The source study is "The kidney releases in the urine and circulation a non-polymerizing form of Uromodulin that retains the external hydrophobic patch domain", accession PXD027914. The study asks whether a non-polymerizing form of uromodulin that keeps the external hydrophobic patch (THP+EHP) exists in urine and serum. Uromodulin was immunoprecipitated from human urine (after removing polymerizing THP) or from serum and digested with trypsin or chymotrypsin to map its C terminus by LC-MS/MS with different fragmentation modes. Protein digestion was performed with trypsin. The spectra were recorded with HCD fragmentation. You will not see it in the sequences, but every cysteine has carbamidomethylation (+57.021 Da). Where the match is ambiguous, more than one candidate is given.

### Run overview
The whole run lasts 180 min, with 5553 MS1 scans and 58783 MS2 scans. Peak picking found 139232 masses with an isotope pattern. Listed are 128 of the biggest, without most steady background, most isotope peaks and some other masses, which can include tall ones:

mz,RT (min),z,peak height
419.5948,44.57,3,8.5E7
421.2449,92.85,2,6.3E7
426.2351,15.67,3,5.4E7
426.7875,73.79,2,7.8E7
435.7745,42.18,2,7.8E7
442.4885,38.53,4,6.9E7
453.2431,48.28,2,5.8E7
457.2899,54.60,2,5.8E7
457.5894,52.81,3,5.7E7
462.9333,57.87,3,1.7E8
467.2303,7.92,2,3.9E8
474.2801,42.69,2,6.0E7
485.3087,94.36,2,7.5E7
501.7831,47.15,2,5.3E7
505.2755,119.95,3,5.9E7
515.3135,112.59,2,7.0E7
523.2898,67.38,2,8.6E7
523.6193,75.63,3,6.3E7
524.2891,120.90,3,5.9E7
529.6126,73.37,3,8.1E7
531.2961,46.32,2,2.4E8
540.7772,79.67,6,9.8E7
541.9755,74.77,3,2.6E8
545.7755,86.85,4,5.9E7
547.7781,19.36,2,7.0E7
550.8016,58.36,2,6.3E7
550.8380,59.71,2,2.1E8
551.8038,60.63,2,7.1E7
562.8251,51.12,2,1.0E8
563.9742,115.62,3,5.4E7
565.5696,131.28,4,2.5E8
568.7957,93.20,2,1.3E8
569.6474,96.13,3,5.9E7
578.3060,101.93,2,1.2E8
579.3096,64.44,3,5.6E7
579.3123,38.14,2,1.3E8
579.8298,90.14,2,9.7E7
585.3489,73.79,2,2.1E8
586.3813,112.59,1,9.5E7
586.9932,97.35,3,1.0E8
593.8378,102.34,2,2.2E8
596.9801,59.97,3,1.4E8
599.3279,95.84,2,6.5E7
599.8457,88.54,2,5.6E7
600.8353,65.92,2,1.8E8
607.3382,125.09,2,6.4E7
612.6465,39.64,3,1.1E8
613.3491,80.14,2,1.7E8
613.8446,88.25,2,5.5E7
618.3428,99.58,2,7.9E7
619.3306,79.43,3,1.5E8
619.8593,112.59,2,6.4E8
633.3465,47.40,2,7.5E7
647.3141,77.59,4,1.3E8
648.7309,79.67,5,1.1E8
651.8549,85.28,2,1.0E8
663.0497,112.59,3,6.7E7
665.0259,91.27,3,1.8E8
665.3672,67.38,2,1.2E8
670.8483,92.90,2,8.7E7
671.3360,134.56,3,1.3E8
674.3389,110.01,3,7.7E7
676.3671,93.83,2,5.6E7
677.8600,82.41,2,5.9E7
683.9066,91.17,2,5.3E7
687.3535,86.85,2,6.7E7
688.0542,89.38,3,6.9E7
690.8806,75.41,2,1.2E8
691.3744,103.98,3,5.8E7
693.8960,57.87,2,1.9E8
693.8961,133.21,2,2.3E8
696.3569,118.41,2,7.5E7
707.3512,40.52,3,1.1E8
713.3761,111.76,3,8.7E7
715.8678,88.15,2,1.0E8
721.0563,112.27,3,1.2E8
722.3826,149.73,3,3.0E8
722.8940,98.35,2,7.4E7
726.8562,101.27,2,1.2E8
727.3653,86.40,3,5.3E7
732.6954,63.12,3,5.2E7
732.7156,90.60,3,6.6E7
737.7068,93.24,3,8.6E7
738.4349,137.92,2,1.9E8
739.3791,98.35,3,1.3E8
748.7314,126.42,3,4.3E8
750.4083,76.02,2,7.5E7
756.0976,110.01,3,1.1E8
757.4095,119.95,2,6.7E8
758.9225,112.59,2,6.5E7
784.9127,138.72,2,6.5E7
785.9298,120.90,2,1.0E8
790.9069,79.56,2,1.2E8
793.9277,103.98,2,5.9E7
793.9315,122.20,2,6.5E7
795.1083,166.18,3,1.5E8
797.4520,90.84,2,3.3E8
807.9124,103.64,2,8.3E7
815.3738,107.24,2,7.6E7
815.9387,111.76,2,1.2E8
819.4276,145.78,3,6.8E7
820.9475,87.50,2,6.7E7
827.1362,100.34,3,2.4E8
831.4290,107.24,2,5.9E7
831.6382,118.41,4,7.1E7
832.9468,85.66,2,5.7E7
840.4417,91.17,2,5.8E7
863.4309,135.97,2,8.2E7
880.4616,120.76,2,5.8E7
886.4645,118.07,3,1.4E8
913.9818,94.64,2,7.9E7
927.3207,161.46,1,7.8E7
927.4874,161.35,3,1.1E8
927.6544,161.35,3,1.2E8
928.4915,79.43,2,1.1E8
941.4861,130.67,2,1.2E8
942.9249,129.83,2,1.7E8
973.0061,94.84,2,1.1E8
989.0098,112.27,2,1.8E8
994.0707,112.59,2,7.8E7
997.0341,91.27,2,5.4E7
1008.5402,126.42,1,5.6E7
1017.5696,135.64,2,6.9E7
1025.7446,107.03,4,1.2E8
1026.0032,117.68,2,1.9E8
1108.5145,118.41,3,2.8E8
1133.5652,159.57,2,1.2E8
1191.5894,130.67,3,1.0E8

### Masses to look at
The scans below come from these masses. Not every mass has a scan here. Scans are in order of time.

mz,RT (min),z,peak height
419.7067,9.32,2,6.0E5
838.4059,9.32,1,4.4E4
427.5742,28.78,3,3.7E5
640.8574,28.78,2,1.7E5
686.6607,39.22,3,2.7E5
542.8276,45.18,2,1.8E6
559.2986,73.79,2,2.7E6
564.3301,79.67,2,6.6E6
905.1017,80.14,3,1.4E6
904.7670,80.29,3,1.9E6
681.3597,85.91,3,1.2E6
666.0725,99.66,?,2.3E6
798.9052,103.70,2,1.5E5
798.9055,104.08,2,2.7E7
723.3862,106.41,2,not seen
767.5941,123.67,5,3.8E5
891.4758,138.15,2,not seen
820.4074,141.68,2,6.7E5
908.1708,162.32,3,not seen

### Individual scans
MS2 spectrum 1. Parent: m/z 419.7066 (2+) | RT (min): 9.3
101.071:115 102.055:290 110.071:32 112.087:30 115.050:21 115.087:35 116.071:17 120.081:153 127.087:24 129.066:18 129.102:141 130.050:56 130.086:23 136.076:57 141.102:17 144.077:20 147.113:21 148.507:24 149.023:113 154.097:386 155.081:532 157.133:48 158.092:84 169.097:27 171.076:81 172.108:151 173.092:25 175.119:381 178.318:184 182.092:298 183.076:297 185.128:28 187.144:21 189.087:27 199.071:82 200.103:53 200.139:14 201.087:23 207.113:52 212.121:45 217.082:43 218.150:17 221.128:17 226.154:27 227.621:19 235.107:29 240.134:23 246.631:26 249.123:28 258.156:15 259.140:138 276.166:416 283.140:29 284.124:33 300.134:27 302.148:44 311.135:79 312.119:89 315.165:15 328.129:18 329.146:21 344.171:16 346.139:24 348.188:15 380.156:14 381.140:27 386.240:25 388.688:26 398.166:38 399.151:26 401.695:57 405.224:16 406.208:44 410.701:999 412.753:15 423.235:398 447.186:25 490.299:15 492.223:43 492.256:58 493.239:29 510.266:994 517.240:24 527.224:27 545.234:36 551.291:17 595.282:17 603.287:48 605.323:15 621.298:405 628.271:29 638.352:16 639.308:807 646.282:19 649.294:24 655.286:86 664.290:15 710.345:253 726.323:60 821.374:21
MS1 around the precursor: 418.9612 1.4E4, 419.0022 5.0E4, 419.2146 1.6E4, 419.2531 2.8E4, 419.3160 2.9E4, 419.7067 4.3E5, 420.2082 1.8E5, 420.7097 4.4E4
Peaks accounted for: 101.071: a1 | 102.055: E immonium | 112.087: R-17 immonium | 120.081: F immonium | 158.092: y1-17 | 172.108: a2 | 173.092: int AE-28 | 175.119: y1 | 182.092: b2-18 | 183.076: b2-17 | 189.087: int ES-28 | 199.071: int ES-18 | 200.103: b2 | 201.087: int AE | 207.113: int SF-28 | 217.082: int ES | 221.128: int FT-28 | 235.107: int SF | 246.631: y4-18^2 | 249.123: int FT | 258.156: y2-18 | 259.140: y2-17 | 276.166: y2 | 311.135: b3-18 | 312.119: b3-17 | 329.146: b3 | 398.166: b4-18 | 399.151: b4-17 | 405.224: y3-18 | 406.208: y3-17 | 410.701: precursor-18^2 | 423.235: y3 | 492.256: y4-18 | 493.239: y4-17 | 510.266: y4 | 545.234: b5-18 | 621.298: y5-18 | 639.308: y5 | 646.282: b6-18 | 664.290: b6 | 710.345: y6
Match: QAESFTR [very strong]

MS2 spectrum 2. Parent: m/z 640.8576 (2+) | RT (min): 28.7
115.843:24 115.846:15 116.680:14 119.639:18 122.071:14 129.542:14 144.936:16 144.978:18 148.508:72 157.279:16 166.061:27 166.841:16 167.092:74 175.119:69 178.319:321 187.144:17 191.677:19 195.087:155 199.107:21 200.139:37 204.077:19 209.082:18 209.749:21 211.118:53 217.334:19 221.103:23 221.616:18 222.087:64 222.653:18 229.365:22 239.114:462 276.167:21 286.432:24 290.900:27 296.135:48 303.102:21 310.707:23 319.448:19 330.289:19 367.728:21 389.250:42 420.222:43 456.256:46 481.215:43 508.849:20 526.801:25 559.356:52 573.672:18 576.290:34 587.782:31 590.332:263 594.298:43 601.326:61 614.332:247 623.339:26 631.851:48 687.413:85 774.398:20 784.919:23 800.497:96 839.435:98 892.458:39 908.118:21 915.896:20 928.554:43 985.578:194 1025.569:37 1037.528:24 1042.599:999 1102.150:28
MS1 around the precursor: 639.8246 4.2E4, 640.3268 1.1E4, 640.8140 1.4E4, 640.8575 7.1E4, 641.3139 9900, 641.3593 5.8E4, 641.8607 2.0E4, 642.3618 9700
Peaks accounted for: 167.092: int HG-28 | 175.119: y1 | 195.087: int HG | 211.118: a2 | 221.103: b2-18 | 239.114: b2 | 276.167: y2 | 296.135: b3 | 389.250: y3 | 481.215: b5 | 559.356: y5 | 576.290: b6-18 | 590.332: y11^2 | 594.298: b6 | 631.851: precursor-18^2 | 687.413: y6 | 800.497: y7 | 892.458: b9 | 928.554: y8 | 985.578: y9 | 1025.569: y10-17 | 1042.599: y10
Match: THGGQIQAVLTR [very strong]

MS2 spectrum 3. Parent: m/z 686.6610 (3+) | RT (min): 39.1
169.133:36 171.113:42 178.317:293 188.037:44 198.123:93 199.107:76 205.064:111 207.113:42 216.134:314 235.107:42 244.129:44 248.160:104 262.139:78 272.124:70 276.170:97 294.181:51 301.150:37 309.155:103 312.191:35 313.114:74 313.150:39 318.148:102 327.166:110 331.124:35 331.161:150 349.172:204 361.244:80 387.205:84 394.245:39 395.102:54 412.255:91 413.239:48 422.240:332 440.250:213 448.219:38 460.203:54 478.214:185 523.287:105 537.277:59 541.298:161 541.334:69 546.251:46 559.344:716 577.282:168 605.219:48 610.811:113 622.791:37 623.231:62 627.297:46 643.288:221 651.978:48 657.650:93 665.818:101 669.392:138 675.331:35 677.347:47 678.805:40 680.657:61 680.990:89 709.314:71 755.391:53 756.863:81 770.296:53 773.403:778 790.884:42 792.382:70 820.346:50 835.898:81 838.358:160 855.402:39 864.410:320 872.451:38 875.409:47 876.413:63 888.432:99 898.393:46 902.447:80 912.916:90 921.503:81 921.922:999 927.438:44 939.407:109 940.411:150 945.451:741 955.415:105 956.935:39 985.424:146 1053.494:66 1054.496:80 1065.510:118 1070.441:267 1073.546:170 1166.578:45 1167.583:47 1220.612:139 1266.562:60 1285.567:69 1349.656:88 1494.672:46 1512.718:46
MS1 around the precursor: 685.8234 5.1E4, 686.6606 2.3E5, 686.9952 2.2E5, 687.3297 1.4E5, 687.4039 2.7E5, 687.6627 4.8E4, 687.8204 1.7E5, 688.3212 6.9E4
Peaks accounted for: 198.123: b2-18 | 199.107: b2-17 | 207.113: int AY-28 | 216.134: b2 | 235.107: int AY | 244.129: y2-18 | 262.139: y2 | 276.170: int FK | 301.150: int KDG | 313.150: b3-18 | 331.124: int DGSA | 331.161: b3 | 349.172: y3 | 387.205: y7^2 | 448.219: int FKGD | 460.203: y4-18 | 478.214: y4 | 537.277: y10^2 | 546.251: b6 | 577.282: y5 | 610.811: y11^2 | 627.297: int PVVESD | 643.288: b12^2 | 657.650: y18^3 | 675.331: y12^2 | 680.657: precursor-18^3 | 680.990: precursor-17^3 | 709.314: b7 | 755.391: y7-18 | 756.863: y13^2 | 773.403: y7 | 790.884: b15^2 | 792.382: y14^2 | 820.346: b8-18 | 835.898: y15^2 | 838.358: b8 | 855.402: b16^2 | 864.410: y16^2 | 888.432: y8 | 912.916: y17-18^2 | 921.922: y17^2 | 927.438: y9-18 | 945.451: y9 | 985.424: b9 | 1073.546: y10 | 1220.612: y11 | 1285.567: b12 | 1349.656: y12 | 1512.718: y13
Match: SKDGSAYEFKGDPVVESDK [very strong]

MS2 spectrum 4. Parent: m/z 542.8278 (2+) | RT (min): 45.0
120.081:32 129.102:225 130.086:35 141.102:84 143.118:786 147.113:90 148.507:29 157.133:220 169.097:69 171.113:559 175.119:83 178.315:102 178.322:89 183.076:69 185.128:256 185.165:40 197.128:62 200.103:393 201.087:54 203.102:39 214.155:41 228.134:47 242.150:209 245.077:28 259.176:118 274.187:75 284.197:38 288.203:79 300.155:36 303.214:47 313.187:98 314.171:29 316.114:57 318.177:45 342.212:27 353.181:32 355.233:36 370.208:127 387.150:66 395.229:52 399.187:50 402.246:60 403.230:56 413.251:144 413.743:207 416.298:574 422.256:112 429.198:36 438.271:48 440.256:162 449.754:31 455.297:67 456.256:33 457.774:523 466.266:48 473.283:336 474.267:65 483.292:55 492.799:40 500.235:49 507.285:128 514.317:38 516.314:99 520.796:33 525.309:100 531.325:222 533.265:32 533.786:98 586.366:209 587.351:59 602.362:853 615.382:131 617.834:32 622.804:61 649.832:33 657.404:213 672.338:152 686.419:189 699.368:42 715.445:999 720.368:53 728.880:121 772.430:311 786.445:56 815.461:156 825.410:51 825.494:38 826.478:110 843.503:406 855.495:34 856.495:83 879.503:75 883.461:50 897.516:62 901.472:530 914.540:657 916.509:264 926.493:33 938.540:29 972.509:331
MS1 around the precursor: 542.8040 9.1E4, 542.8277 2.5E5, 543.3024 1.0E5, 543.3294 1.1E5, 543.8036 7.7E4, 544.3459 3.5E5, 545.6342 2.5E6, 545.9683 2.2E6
Peaks accounted for: 129.102: y1-18 | 130.086: y1-17 | 143.118: a2 | 147.113: y1 | 157.133: int IA-28 | 171.113: b2 | 185.128: int IA | 200.103: int AQ | 214.155: a3 | 242.150: b3 | 300.155: int LAD | 303.214: y2 | 313.187: int IAQ | 342.212: a4 | 353.181: b4-17 | 370.208: b4 | 413.251: y7-18^2 | 413.743: y7-17^2 | 416.298: y3 | 422.256: y7^2 | 455.297: a5 | 456.256: int ADLR | 457.774: y8^2 | 466.266: b5-17 | 483.292: b5 | 514.317: y9^2 | 531.325: y4 | 602.362: y5 | 715.445: y6 | 825.494: y7-18 | 826.478: y7-17 | 843.503: y7 | 897.516: y8-17 | 914.540: y8 | 938.540: b9
Match: GIAQLADLRK [very strong]

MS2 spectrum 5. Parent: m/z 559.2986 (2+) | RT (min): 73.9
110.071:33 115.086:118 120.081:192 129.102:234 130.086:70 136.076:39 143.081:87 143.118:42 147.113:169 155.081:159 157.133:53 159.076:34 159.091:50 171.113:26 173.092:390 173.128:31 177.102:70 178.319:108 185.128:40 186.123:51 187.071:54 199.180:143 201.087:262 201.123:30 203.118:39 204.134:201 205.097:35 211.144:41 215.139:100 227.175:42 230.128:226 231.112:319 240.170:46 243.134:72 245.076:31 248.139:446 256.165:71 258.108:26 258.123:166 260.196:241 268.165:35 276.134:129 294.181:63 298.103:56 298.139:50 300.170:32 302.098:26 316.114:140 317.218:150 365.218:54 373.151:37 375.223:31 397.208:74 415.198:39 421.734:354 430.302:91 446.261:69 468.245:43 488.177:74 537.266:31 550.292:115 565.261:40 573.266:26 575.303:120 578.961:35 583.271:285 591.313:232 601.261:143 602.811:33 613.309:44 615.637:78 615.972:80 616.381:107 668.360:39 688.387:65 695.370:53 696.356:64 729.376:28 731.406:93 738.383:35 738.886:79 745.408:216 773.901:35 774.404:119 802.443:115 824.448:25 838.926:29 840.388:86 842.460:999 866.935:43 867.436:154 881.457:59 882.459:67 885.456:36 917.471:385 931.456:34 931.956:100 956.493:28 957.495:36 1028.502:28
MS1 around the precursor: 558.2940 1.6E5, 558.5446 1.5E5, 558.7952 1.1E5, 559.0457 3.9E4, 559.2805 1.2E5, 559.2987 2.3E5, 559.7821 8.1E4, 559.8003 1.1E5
Peaks accounted for: 120.081: F immonium | 129.102: y1-18 | 130.086: y1-17 | 147.113: y1 | 248.139: a2 | 258.123: b2-18 | 260.196: y2 | 268.165: int PGI | 276.134: b2 | 298.103: int EAD-18 | 316.114: int EAD | 375.223: y3 | 397.208: int PGIE | 421.734: y8^2 | 446.261: y4 | 468.245: int PGIEA | 550.292: precursor-18^2 | 575.303: y5 | 583.271: int PGIEAD | 688.387: y6 | 745.408: y7 | 824.448: y8-18 | 840.388: b8-18 | 842.460: y8
Match: QFPGIEADLK [very strong]

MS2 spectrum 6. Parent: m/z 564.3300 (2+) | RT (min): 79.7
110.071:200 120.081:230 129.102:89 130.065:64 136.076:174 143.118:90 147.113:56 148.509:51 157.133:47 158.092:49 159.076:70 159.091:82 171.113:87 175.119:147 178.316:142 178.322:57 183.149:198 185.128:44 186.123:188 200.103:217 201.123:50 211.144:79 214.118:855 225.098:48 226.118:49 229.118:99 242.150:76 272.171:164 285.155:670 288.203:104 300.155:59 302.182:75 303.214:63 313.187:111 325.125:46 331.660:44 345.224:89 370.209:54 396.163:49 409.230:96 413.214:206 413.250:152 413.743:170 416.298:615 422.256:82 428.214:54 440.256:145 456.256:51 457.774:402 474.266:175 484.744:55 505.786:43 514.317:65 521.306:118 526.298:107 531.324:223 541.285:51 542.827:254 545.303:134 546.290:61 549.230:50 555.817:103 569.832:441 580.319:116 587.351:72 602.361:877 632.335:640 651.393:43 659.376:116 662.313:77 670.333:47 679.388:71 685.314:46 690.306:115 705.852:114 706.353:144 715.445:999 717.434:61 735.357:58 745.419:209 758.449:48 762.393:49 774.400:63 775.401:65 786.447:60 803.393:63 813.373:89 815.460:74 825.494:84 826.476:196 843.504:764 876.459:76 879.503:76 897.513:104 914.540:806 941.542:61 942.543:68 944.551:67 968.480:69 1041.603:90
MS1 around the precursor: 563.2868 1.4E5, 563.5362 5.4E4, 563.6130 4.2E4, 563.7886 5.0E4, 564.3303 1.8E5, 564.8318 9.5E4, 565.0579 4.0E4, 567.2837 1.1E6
Compared with scan 4, the neutral mass is about 43.00 Da heavier. Shared peaks include that scan's y4, y5, y6, y7, y7^2, y8, y8^2 and y9^2. Moved by the same mass: scan 4's b2 to 214.118, b3 to 285.155, b4 to 413.214, b5 to 526.298.
Peaks accounted for: 129.102: y1-18 | 147.113: y1 | 157.133: int IA-28 | 185.128: int IA | 186.123: a2 | 200.103: int AQ | 201.123: int DL-28 | 214.118: b2 | 229.118: int DL | 242.150: int QL | 285.155: b3 | 300.155: int LAD | 303.214: y2 | 313.187: int IAQ | 413.214: b4 | 413.250: y7-18^2 | 413.743: y7-17^2 | 416.298: y3 | 422.256: y7^2 | 428.214: int QLAD | 456.256: int ADLR | 457.774: y8^2 | 514.317: y9^2 | 526.298: b5 | 531.324: y4 | 555.817: precursor-17^2 | 602.361: y5 | 715.445: y6 | 825.494: y7-18 | 826.476: y7-17 | 843.504: y7 | 897.513: y8-17 | 914.540: y8
Match: [+43.0058]-GIAQLADLRK [strong]

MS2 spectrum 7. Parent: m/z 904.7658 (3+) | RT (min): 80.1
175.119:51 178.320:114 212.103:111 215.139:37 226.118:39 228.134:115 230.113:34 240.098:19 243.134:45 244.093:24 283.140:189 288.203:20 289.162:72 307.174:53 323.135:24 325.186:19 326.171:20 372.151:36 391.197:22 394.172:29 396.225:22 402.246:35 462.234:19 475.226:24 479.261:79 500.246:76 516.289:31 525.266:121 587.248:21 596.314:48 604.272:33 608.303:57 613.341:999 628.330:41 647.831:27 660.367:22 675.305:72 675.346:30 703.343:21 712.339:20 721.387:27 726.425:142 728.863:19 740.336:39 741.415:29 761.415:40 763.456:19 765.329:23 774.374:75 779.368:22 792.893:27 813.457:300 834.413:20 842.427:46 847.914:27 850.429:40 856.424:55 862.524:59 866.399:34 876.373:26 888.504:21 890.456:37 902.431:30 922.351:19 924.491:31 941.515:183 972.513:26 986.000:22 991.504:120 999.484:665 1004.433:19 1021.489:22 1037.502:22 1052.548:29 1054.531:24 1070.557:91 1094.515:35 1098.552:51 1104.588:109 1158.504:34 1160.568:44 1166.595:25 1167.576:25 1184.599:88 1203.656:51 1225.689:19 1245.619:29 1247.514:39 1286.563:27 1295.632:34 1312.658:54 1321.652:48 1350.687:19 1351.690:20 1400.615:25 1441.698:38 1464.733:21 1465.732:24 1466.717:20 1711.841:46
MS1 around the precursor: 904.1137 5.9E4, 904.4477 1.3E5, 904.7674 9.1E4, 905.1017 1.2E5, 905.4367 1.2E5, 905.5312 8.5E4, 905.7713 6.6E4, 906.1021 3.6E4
Peaks accounted for: 175.119: y1 | 212.103: int PN | 215.139: a2 | 228.134: int NL | 243.134: b2 | 244.093: int NE | 283.140: int PNA | 288.203: y2 | 307.174: y5^2 | 325.186: int LPN | 326.171: int PVE | 372.151: int EQN | 402.246: y3 | 479.261: int PNAPV | 516.289: y4 | 525.266: b5 | 596.314: y5-17 | 608.303: int PNAPVE | 613.341: y5 | 647.831: y11-18^2 | 721.387: b7 | 726.425: y6 | 813.457: y7 | 850.429: b8 | 924.491: y8-17 | 941.515: y8 | 1021.489: b10 | 1052.548: y9-18 | 1070.557: y9 | 1094.515: y19^2 | 1166.595: y10-18 | 1167.576: y10-17 | 1184.599: y10 | 1295.632: y11-17 | 1312.658: y11 | 1441.698: y12
Match: IEPNAPVEGNSYEQNEQSLPNNLR [very strong]

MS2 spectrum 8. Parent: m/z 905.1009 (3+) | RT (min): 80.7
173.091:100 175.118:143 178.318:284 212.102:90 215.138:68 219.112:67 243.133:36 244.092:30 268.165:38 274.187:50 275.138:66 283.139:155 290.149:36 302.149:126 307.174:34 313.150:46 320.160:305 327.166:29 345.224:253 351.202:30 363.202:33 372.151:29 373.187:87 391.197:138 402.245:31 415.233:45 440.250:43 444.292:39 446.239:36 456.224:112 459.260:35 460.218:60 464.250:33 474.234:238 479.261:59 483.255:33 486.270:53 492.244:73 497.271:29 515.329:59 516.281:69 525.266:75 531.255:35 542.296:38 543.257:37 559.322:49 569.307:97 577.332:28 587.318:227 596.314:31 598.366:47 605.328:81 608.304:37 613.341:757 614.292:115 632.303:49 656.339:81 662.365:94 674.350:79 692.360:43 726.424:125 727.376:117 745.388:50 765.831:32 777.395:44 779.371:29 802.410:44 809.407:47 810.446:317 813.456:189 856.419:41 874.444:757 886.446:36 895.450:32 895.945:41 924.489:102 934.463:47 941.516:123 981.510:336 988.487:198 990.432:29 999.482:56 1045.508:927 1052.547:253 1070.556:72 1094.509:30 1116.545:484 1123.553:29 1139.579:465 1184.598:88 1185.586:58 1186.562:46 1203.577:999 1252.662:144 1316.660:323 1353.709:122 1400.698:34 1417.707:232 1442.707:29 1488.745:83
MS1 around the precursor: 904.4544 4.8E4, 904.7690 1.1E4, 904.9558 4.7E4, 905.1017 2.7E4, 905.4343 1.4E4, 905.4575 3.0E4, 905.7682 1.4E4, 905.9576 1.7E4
Peaks accounted for: 175.118: y1 | 215.138: a2 | 243.133: b2 | 307.174: y5^2 | 402.245: y3 | 497.271: a5 | 525.266: b5 | 596.314: y5-17 | 613.341: y5 | 726.424: y6 | 813.456: y7 | 924.489: y8-17 | 941.516: y8 | 1052.547: y9-18 | 1070.556: y9 | 1094.509: y19^2 | 1184.598: y10
Match: IEPNAPVEGNSYEQNEQSLPNNLR as its M+1 isotope [strong]

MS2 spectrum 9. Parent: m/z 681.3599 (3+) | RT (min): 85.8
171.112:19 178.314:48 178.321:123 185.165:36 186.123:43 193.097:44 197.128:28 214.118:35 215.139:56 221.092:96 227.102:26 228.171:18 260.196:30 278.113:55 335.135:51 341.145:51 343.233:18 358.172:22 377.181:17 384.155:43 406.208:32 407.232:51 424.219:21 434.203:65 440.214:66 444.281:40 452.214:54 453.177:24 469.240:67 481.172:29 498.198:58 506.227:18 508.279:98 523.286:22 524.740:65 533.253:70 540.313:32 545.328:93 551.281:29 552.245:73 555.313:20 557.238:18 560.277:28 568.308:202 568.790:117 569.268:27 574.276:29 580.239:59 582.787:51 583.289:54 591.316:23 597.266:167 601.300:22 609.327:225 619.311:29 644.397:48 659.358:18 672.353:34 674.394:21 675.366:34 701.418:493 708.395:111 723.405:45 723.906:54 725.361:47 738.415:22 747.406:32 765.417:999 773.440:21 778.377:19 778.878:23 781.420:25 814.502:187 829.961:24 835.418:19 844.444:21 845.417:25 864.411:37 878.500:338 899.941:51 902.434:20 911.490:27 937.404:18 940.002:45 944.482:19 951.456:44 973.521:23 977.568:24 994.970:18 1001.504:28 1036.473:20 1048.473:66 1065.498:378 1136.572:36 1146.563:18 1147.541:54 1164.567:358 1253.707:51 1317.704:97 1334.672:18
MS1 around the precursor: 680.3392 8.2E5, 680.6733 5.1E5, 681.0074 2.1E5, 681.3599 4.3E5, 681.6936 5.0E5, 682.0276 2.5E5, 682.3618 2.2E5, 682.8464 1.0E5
Peaks accounted for: no ion series assigned
Match: no peptide assigned

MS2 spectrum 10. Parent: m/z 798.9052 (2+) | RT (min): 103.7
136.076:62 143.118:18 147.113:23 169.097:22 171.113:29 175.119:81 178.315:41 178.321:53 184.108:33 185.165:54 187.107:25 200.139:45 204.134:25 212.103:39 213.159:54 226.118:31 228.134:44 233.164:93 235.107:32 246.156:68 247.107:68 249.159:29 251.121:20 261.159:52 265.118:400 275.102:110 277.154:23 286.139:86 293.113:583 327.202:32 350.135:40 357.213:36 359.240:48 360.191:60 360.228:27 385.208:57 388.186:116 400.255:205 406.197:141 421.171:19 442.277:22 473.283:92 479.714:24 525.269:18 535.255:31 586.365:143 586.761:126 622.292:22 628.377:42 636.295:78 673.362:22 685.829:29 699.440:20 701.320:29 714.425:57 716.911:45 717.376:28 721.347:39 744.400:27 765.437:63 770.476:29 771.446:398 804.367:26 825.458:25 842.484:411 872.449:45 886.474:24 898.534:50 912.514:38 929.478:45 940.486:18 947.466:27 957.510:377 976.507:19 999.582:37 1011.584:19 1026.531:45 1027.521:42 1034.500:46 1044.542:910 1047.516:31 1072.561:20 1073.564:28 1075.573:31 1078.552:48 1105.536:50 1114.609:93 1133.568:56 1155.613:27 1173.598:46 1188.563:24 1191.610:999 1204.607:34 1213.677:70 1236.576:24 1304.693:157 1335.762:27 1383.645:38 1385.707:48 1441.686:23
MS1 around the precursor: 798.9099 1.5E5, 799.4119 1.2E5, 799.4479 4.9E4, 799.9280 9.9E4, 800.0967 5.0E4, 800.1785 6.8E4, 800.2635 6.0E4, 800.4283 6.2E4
Peaks accounted for: 136.076: Y immonium | 175.119: y1 | 233.164: int IF-28 | 235.107: int FS | 246.156: y2 | 249.159: int YI-28 | 261.159: int IF | 265.118: a2 | 275.102: b2-18 | 277.154: int YI | 293.113: b2 | 350.135: int FSD | 359.240: y3 | 388.186: b3-18 | 406.197: b3 | 421.171: int FSDA | 473.283: y4 | 535.255: b4-18 | 586.365: y5 | 622.292: b5-18 | 714.425: y6 | 771.446: y7 | 825.458: y8-17 | 842.484: y8 | 940.486: y9-17 | 957.510: y9 | 1026.531: y10-18 | 1027.521: y10-17 | 1044.542: y10 | 1173.598: y11-18 | 1191.610: y11 | 1304.693: y12
Match: EYIFSDAGQLNLAR [moderate]; or EYIFSDAGQINLAR [very weak]
Likely co-fragmented peptide: NLVVIGGHVTDNVSIDEPSGVIR/3 at m/z 797.43, with 228.134: b2 | 327.202: b3 | 628.377: y6 | 872.449: y8 | 1072.561: y10

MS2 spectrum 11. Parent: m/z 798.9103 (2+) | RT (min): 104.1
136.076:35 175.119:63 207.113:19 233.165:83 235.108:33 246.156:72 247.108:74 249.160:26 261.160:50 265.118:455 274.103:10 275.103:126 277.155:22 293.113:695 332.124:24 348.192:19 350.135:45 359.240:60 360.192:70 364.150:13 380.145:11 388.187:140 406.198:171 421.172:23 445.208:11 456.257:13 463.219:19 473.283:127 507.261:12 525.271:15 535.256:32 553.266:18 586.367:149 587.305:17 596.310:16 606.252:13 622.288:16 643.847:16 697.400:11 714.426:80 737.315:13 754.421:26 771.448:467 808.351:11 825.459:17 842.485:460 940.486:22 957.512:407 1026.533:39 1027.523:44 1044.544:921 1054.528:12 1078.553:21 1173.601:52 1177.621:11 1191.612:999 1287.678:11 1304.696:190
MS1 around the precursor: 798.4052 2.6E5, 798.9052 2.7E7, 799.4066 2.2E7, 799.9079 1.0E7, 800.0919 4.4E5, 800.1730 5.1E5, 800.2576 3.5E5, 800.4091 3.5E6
Peaks accounted for: 136.076: Y immonium | 175.119: y1 | 207.113: int FS-28 | 233.165: int IF-28 | 235.108: int FS | 246.156: y2 | 249.160: int YI-28 | 261.160: int IF | 265.118: a2 | 274.103: int SDA | 275.103: b2-18 | 277.155: int YI | 293.113: b2 | 332.124: int FSD-18 | 348.192: int IFS | 350.135: int FSD | 359.240: y3 | 388.187: b3-18 | 406.198: b3 | 421.172: int FSDA | 456.257: y4-17 | 463.219: int IFSD | 473.283: y4 | 525.271: a4 | 535.256: b4-18 | 553.266: b4 | 586.367: y5 | 587.305: y11-18^2 | 596.310: y11^2 | 622.288: b5-18 | 643.847: y12-18^2 | 697.400: y6-17 | 714.426: y6 | 737.315: b6-18 | 754.421: y7-17 | 771.448: y7 | 808.351: b7-18 | 825.459: y8-17 | 842.485: y8 | 940.486: y9-17 | 957.512: y9 | 1026.533: y10-18 | 1027.523: y10-17 | 1044.544: y10 | 1173.601: y11-18 | 1191.612: y11 | 1287.678: y12-17 | 1304.696: y12
Match: EYIFSDAGQLNLAR [moderate]; or EYIFSDAGQINLAR [very weak]

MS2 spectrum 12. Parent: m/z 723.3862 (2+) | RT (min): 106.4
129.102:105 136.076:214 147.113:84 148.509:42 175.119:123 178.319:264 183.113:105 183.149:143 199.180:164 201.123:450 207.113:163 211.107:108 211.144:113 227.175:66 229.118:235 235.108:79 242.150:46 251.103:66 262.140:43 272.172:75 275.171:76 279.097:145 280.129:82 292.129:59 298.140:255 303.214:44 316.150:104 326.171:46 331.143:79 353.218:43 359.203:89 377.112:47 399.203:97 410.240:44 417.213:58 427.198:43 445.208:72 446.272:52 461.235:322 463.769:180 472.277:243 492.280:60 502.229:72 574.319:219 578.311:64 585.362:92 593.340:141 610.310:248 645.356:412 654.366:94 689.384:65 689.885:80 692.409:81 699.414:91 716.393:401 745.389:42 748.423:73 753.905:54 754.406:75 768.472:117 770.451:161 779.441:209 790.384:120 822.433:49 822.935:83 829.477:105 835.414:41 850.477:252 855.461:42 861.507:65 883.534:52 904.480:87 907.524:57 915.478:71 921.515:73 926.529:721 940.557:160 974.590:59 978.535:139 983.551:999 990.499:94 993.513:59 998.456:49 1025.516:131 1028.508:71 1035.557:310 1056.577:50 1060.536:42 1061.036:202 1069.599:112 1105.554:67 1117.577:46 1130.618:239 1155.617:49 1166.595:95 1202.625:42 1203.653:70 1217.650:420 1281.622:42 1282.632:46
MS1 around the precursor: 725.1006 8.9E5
Peaks accounted for: 129.102: y1-18 | 147.113: y1 | 183.149: int PL-28 | 201.123: a2 | 207.113: int SF-28 | 211.107: b2-18 | 211.144: int PL | 229.118: b2 | 235.108: int SF | 242.150: int AIG | 275.171: y3 | 292.129: int SFG | 298.140: b3-18 | 316.150: b3 | 353.218: int PLAA | 445.208: b4-18 | 461.235: y5 | 463.769: y10^2 | 492.280: y11^2 | 502.229: b5-18 | 574.319: y6 | 645.356: y7 | 716.393: y8 | 829.477: y9 | 926.529: y10 | 983.551: y11 | 1130.618: y12 | 1217.650: y13
Match: EVSFGPLAAIGEGAK [very strong]

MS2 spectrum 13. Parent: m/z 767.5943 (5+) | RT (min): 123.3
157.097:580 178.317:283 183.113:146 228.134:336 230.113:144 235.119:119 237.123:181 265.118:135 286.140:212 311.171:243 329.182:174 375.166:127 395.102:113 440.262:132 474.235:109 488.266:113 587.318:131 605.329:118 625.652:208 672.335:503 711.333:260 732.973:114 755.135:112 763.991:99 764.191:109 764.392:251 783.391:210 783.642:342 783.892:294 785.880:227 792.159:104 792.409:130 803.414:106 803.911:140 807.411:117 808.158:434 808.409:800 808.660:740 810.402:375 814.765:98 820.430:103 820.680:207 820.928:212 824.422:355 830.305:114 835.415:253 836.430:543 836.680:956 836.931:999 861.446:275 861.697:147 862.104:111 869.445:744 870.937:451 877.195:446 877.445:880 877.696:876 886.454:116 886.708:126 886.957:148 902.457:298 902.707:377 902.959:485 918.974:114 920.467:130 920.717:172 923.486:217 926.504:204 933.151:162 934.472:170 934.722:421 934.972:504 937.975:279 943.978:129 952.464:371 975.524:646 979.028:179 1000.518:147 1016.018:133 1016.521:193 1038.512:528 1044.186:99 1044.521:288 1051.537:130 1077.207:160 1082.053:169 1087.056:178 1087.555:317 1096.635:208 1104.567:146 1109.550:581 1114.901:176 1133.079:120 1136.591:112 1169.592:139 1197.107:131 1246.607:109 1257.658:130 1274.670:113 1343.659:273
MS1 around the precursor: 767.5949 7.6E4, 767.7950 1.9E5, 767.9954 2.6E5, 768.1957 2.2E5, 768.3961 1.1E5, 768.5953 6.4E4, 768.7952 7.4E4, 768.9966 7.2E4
Peaks accounted for: no ion series assigned
Match: unknown

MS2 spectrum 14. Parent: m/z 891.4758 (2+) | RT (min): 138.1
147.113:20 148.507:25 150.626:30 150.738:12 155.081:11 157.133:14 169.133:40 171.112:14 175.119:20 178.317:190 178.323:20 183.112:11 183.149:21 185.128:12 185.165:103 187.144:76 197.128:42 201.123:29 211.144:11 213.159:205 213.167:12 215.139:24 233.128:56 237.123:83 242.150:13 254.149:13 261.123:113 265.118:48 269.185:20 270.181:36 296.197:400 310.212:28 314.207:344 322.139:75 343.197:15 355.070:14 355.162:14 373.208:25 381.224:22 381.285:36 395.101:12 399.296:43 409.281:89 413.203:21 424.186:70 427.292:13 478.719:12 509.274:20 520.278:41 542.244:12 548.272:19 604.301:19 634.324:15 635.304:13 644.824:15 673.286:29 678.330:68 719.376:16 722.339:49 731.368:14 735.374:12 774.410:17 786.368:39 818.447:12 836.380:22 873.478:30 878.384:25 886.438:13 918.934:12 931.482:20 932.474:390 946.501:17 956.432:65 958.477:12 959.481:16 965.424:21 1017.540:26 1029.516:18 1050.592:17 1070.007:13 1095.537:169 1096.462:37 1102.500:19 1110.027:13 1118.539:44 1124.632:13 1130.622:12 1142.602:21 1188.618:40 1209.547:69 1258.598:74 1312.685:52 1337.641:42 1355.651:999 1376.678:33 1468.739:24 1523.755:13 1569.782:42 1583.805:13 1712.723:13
Peaks accounted for: 147.113: y1 | 183.112: int VT-18 | 183.149: int IP-28 | 185.165: a2 | 187.144: int TI-28 | 197.128: int TI-18 | 201.123: int VT | 211.144: int IP | 213.159: b2 | 215.139: int TI | 233.128: int PY-28 | 261.123: int PY | 296.197: b3-18 | 314.207: b3 | 399.296: a4 | 409.281: b4-18 | 413.203: int PLSD | 424.186: int PYY | 427.292: b4 | 520.278: y4 | 542.244: int PLSDE | 548.272: y9^2 | 634.324: int PYYPL | 635.304: y5 | 673.286: int PLSDEM | 678.330: y11^2 | 722.339: y6 | 932.474: y8 | 1095.537: y9 | 1258.598: y10 | 1337.641: y11-18 | 1355.651: y11 | 1468.739: y12 | 1569.782: y13
Match: LVTIPYYPLSDEMLK [very strong]
Likely co-fragmented peptide: M[+15.9949]LFGMGSLSLGELAGER/2 at m/z 892.44, with 175.119: y1 | 731.368: y7 | 931.482: y9 | 1188.618: y12 | 1376.678: y14 | 1523.755: y15

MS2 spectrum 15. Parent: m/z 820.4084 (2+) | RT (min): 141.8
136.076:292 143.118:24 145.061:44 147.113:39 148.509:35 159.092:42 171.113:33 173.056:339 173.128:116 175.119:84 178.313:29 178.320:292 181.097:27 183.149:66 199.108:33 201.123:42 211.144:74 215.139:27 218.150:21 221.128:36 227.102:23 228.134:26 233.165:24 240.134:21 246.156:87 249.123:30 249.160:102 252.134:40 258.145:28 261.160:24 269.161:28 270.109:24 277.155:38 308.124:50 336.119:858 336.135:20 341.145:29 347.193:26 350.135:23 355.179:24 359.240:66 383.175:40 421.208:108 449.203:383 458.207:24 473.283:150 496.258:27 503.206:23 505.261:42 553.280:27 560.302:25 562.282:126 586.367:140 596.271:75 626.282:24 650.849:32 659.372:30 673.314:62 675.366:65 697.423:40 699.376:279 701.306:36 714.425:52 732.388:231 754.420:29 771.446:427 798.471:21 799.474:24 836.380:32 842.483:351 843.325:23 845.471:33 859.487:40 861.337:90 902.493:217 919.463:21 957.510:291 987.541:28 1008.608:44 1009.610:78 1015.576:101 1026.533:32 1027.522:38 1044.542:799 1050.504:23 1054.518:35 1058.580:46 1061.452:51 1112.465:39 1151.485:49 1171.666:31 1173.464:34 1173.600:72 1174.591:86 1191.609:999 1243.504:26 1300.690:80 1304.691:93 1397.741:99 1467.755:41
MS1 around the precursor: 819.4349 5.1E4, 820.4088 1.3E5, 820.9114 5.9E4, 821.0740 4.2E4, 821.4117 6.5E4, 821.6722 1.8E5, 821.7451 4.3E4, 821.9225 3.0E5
Peaks accounted for: 136.076: Y immonium | 145.061: a1 | 173.056: b1 | 175.119: y1 | 228.134: int LN | 233.165: int IF-28 | 246.156: y2 | 249.160: int YI-28 | 261.160: int IF | 277.155: int YI | 308.124: a2 | 336.119: b2 | 350.135: int FSD | 359.240: y3 | 421.208: a3 | 449.203: b3 | 473.283: y4 | 586.367: y5 | 596.271: b4 | 714.425: y6 | 754.420: y7-17 | 771.446: y7 | 842.483: y8 | 957.510: y9 | 1026.533: y10-18 | 1027.522: y10-17 | 1044.542: y10 | 1173.600: y11-18 | 1174.591: y11-17 | 1191.609: y11 | 1304.691: y12 | 1467.755: y13
Match: [+43.0058]-EYIFSDAGQLNLAR [weak]; or [+43.0058]-EYIFSDAGQINLAR [very weak]

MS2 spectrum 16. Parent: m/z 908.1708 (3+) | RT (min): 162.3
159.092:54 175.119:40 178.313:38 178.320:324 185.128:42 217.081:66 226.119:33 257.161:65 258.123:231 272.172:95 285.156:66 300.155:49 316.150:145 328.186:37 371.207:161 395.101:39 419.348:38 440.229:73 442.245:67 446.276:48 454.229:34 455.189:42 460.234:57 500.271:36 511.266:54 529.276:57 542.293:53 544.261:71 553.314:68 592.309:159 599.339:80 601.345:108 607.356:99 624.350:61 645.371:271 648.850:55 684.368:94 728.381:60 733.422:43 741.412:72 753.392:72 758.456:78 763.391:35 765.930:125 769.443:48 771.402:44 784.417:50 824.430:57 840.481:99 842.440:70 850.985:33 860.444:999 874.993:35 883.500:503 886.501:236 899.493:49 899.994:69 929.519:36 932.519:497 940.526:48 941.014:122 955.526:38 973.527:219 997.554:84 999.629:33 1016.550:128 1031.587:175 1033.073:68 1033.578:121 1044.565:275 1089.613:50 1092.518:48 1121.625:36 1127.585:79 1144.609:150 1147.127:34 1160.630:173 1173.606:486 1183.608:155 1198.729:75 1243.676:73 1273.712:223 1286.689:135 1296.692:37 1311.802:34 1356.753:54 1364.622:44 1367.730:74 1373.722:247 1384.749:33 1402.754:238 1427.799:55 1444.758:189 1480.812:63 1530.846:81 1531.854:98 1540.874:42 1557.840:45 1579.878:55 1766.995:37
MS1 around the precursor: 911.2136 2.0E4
Peaks accounted for: 159.092: W immonium | 446.276: y3 | 500.271: y9-17^2 | 601.345: b5 | 645.371: y5 | 758.456: y6 | 929.519: y8 | 1016.550: y9 | 1127.585: y10-17 | 1144.609: y10 | 1243.676: y11 | 1356.753: y12 | 1427.799: y13 | 1540.874: y14
Match: RYPLAPLQNEIALVQSNGIAQWLK [strong]
Likely co-fragmented peptide: TDVLDLAIDPQGGDIAQLKLPLYPR/3 at m/z 907.83, with 175.119: y1 | 217.081: b2 | 272.172: y2 | 316.150: b3 | 544.261: b5 | 728.381: b7 | 999.629: y8 | 1198.729: y10

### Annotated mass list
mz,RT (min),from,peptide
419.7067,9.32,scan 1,QAESFTR
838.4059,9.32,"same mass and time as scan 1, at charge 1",QAESFTR
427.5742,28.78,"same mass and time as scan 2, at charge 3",THGGQIQAVLTR
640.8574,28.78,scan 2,THGGQIQAVLTR
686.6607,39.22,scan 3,SKDGSAYEFKGDPVVESDK
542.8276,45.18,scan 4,GIAQLADLRK
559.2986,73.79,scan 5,QFPGIEADLK
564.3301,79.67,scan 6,[+43.0058]-GIAQLADLRK
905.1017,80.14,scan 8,IEPNAPVEGNSYEQNEQSLPNNLR as its M+1 isotope
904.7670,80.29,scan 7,IEPNAPVEGNSYEQNEQSLPNNLR
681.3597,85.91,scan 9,unlabelled
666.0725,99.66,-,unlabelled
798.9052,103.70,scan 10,EYIFSDAGQLNLAR (I or L uncertain)
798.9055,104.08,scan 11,EYIFSDAGQLNLAR (I or L uncertain)
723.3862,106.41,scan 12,EVSFGPLAAIGEGAK
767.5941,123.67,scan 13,unlabelled
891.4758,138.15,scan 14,LVTIPYYPLSDEMLK
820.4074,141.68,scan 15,[+43.0058]-EYIFSDAGQLNLAR (I or L uncertain)
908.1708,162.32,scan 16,RYPLAPLQNEIALVQSNGIAQWLK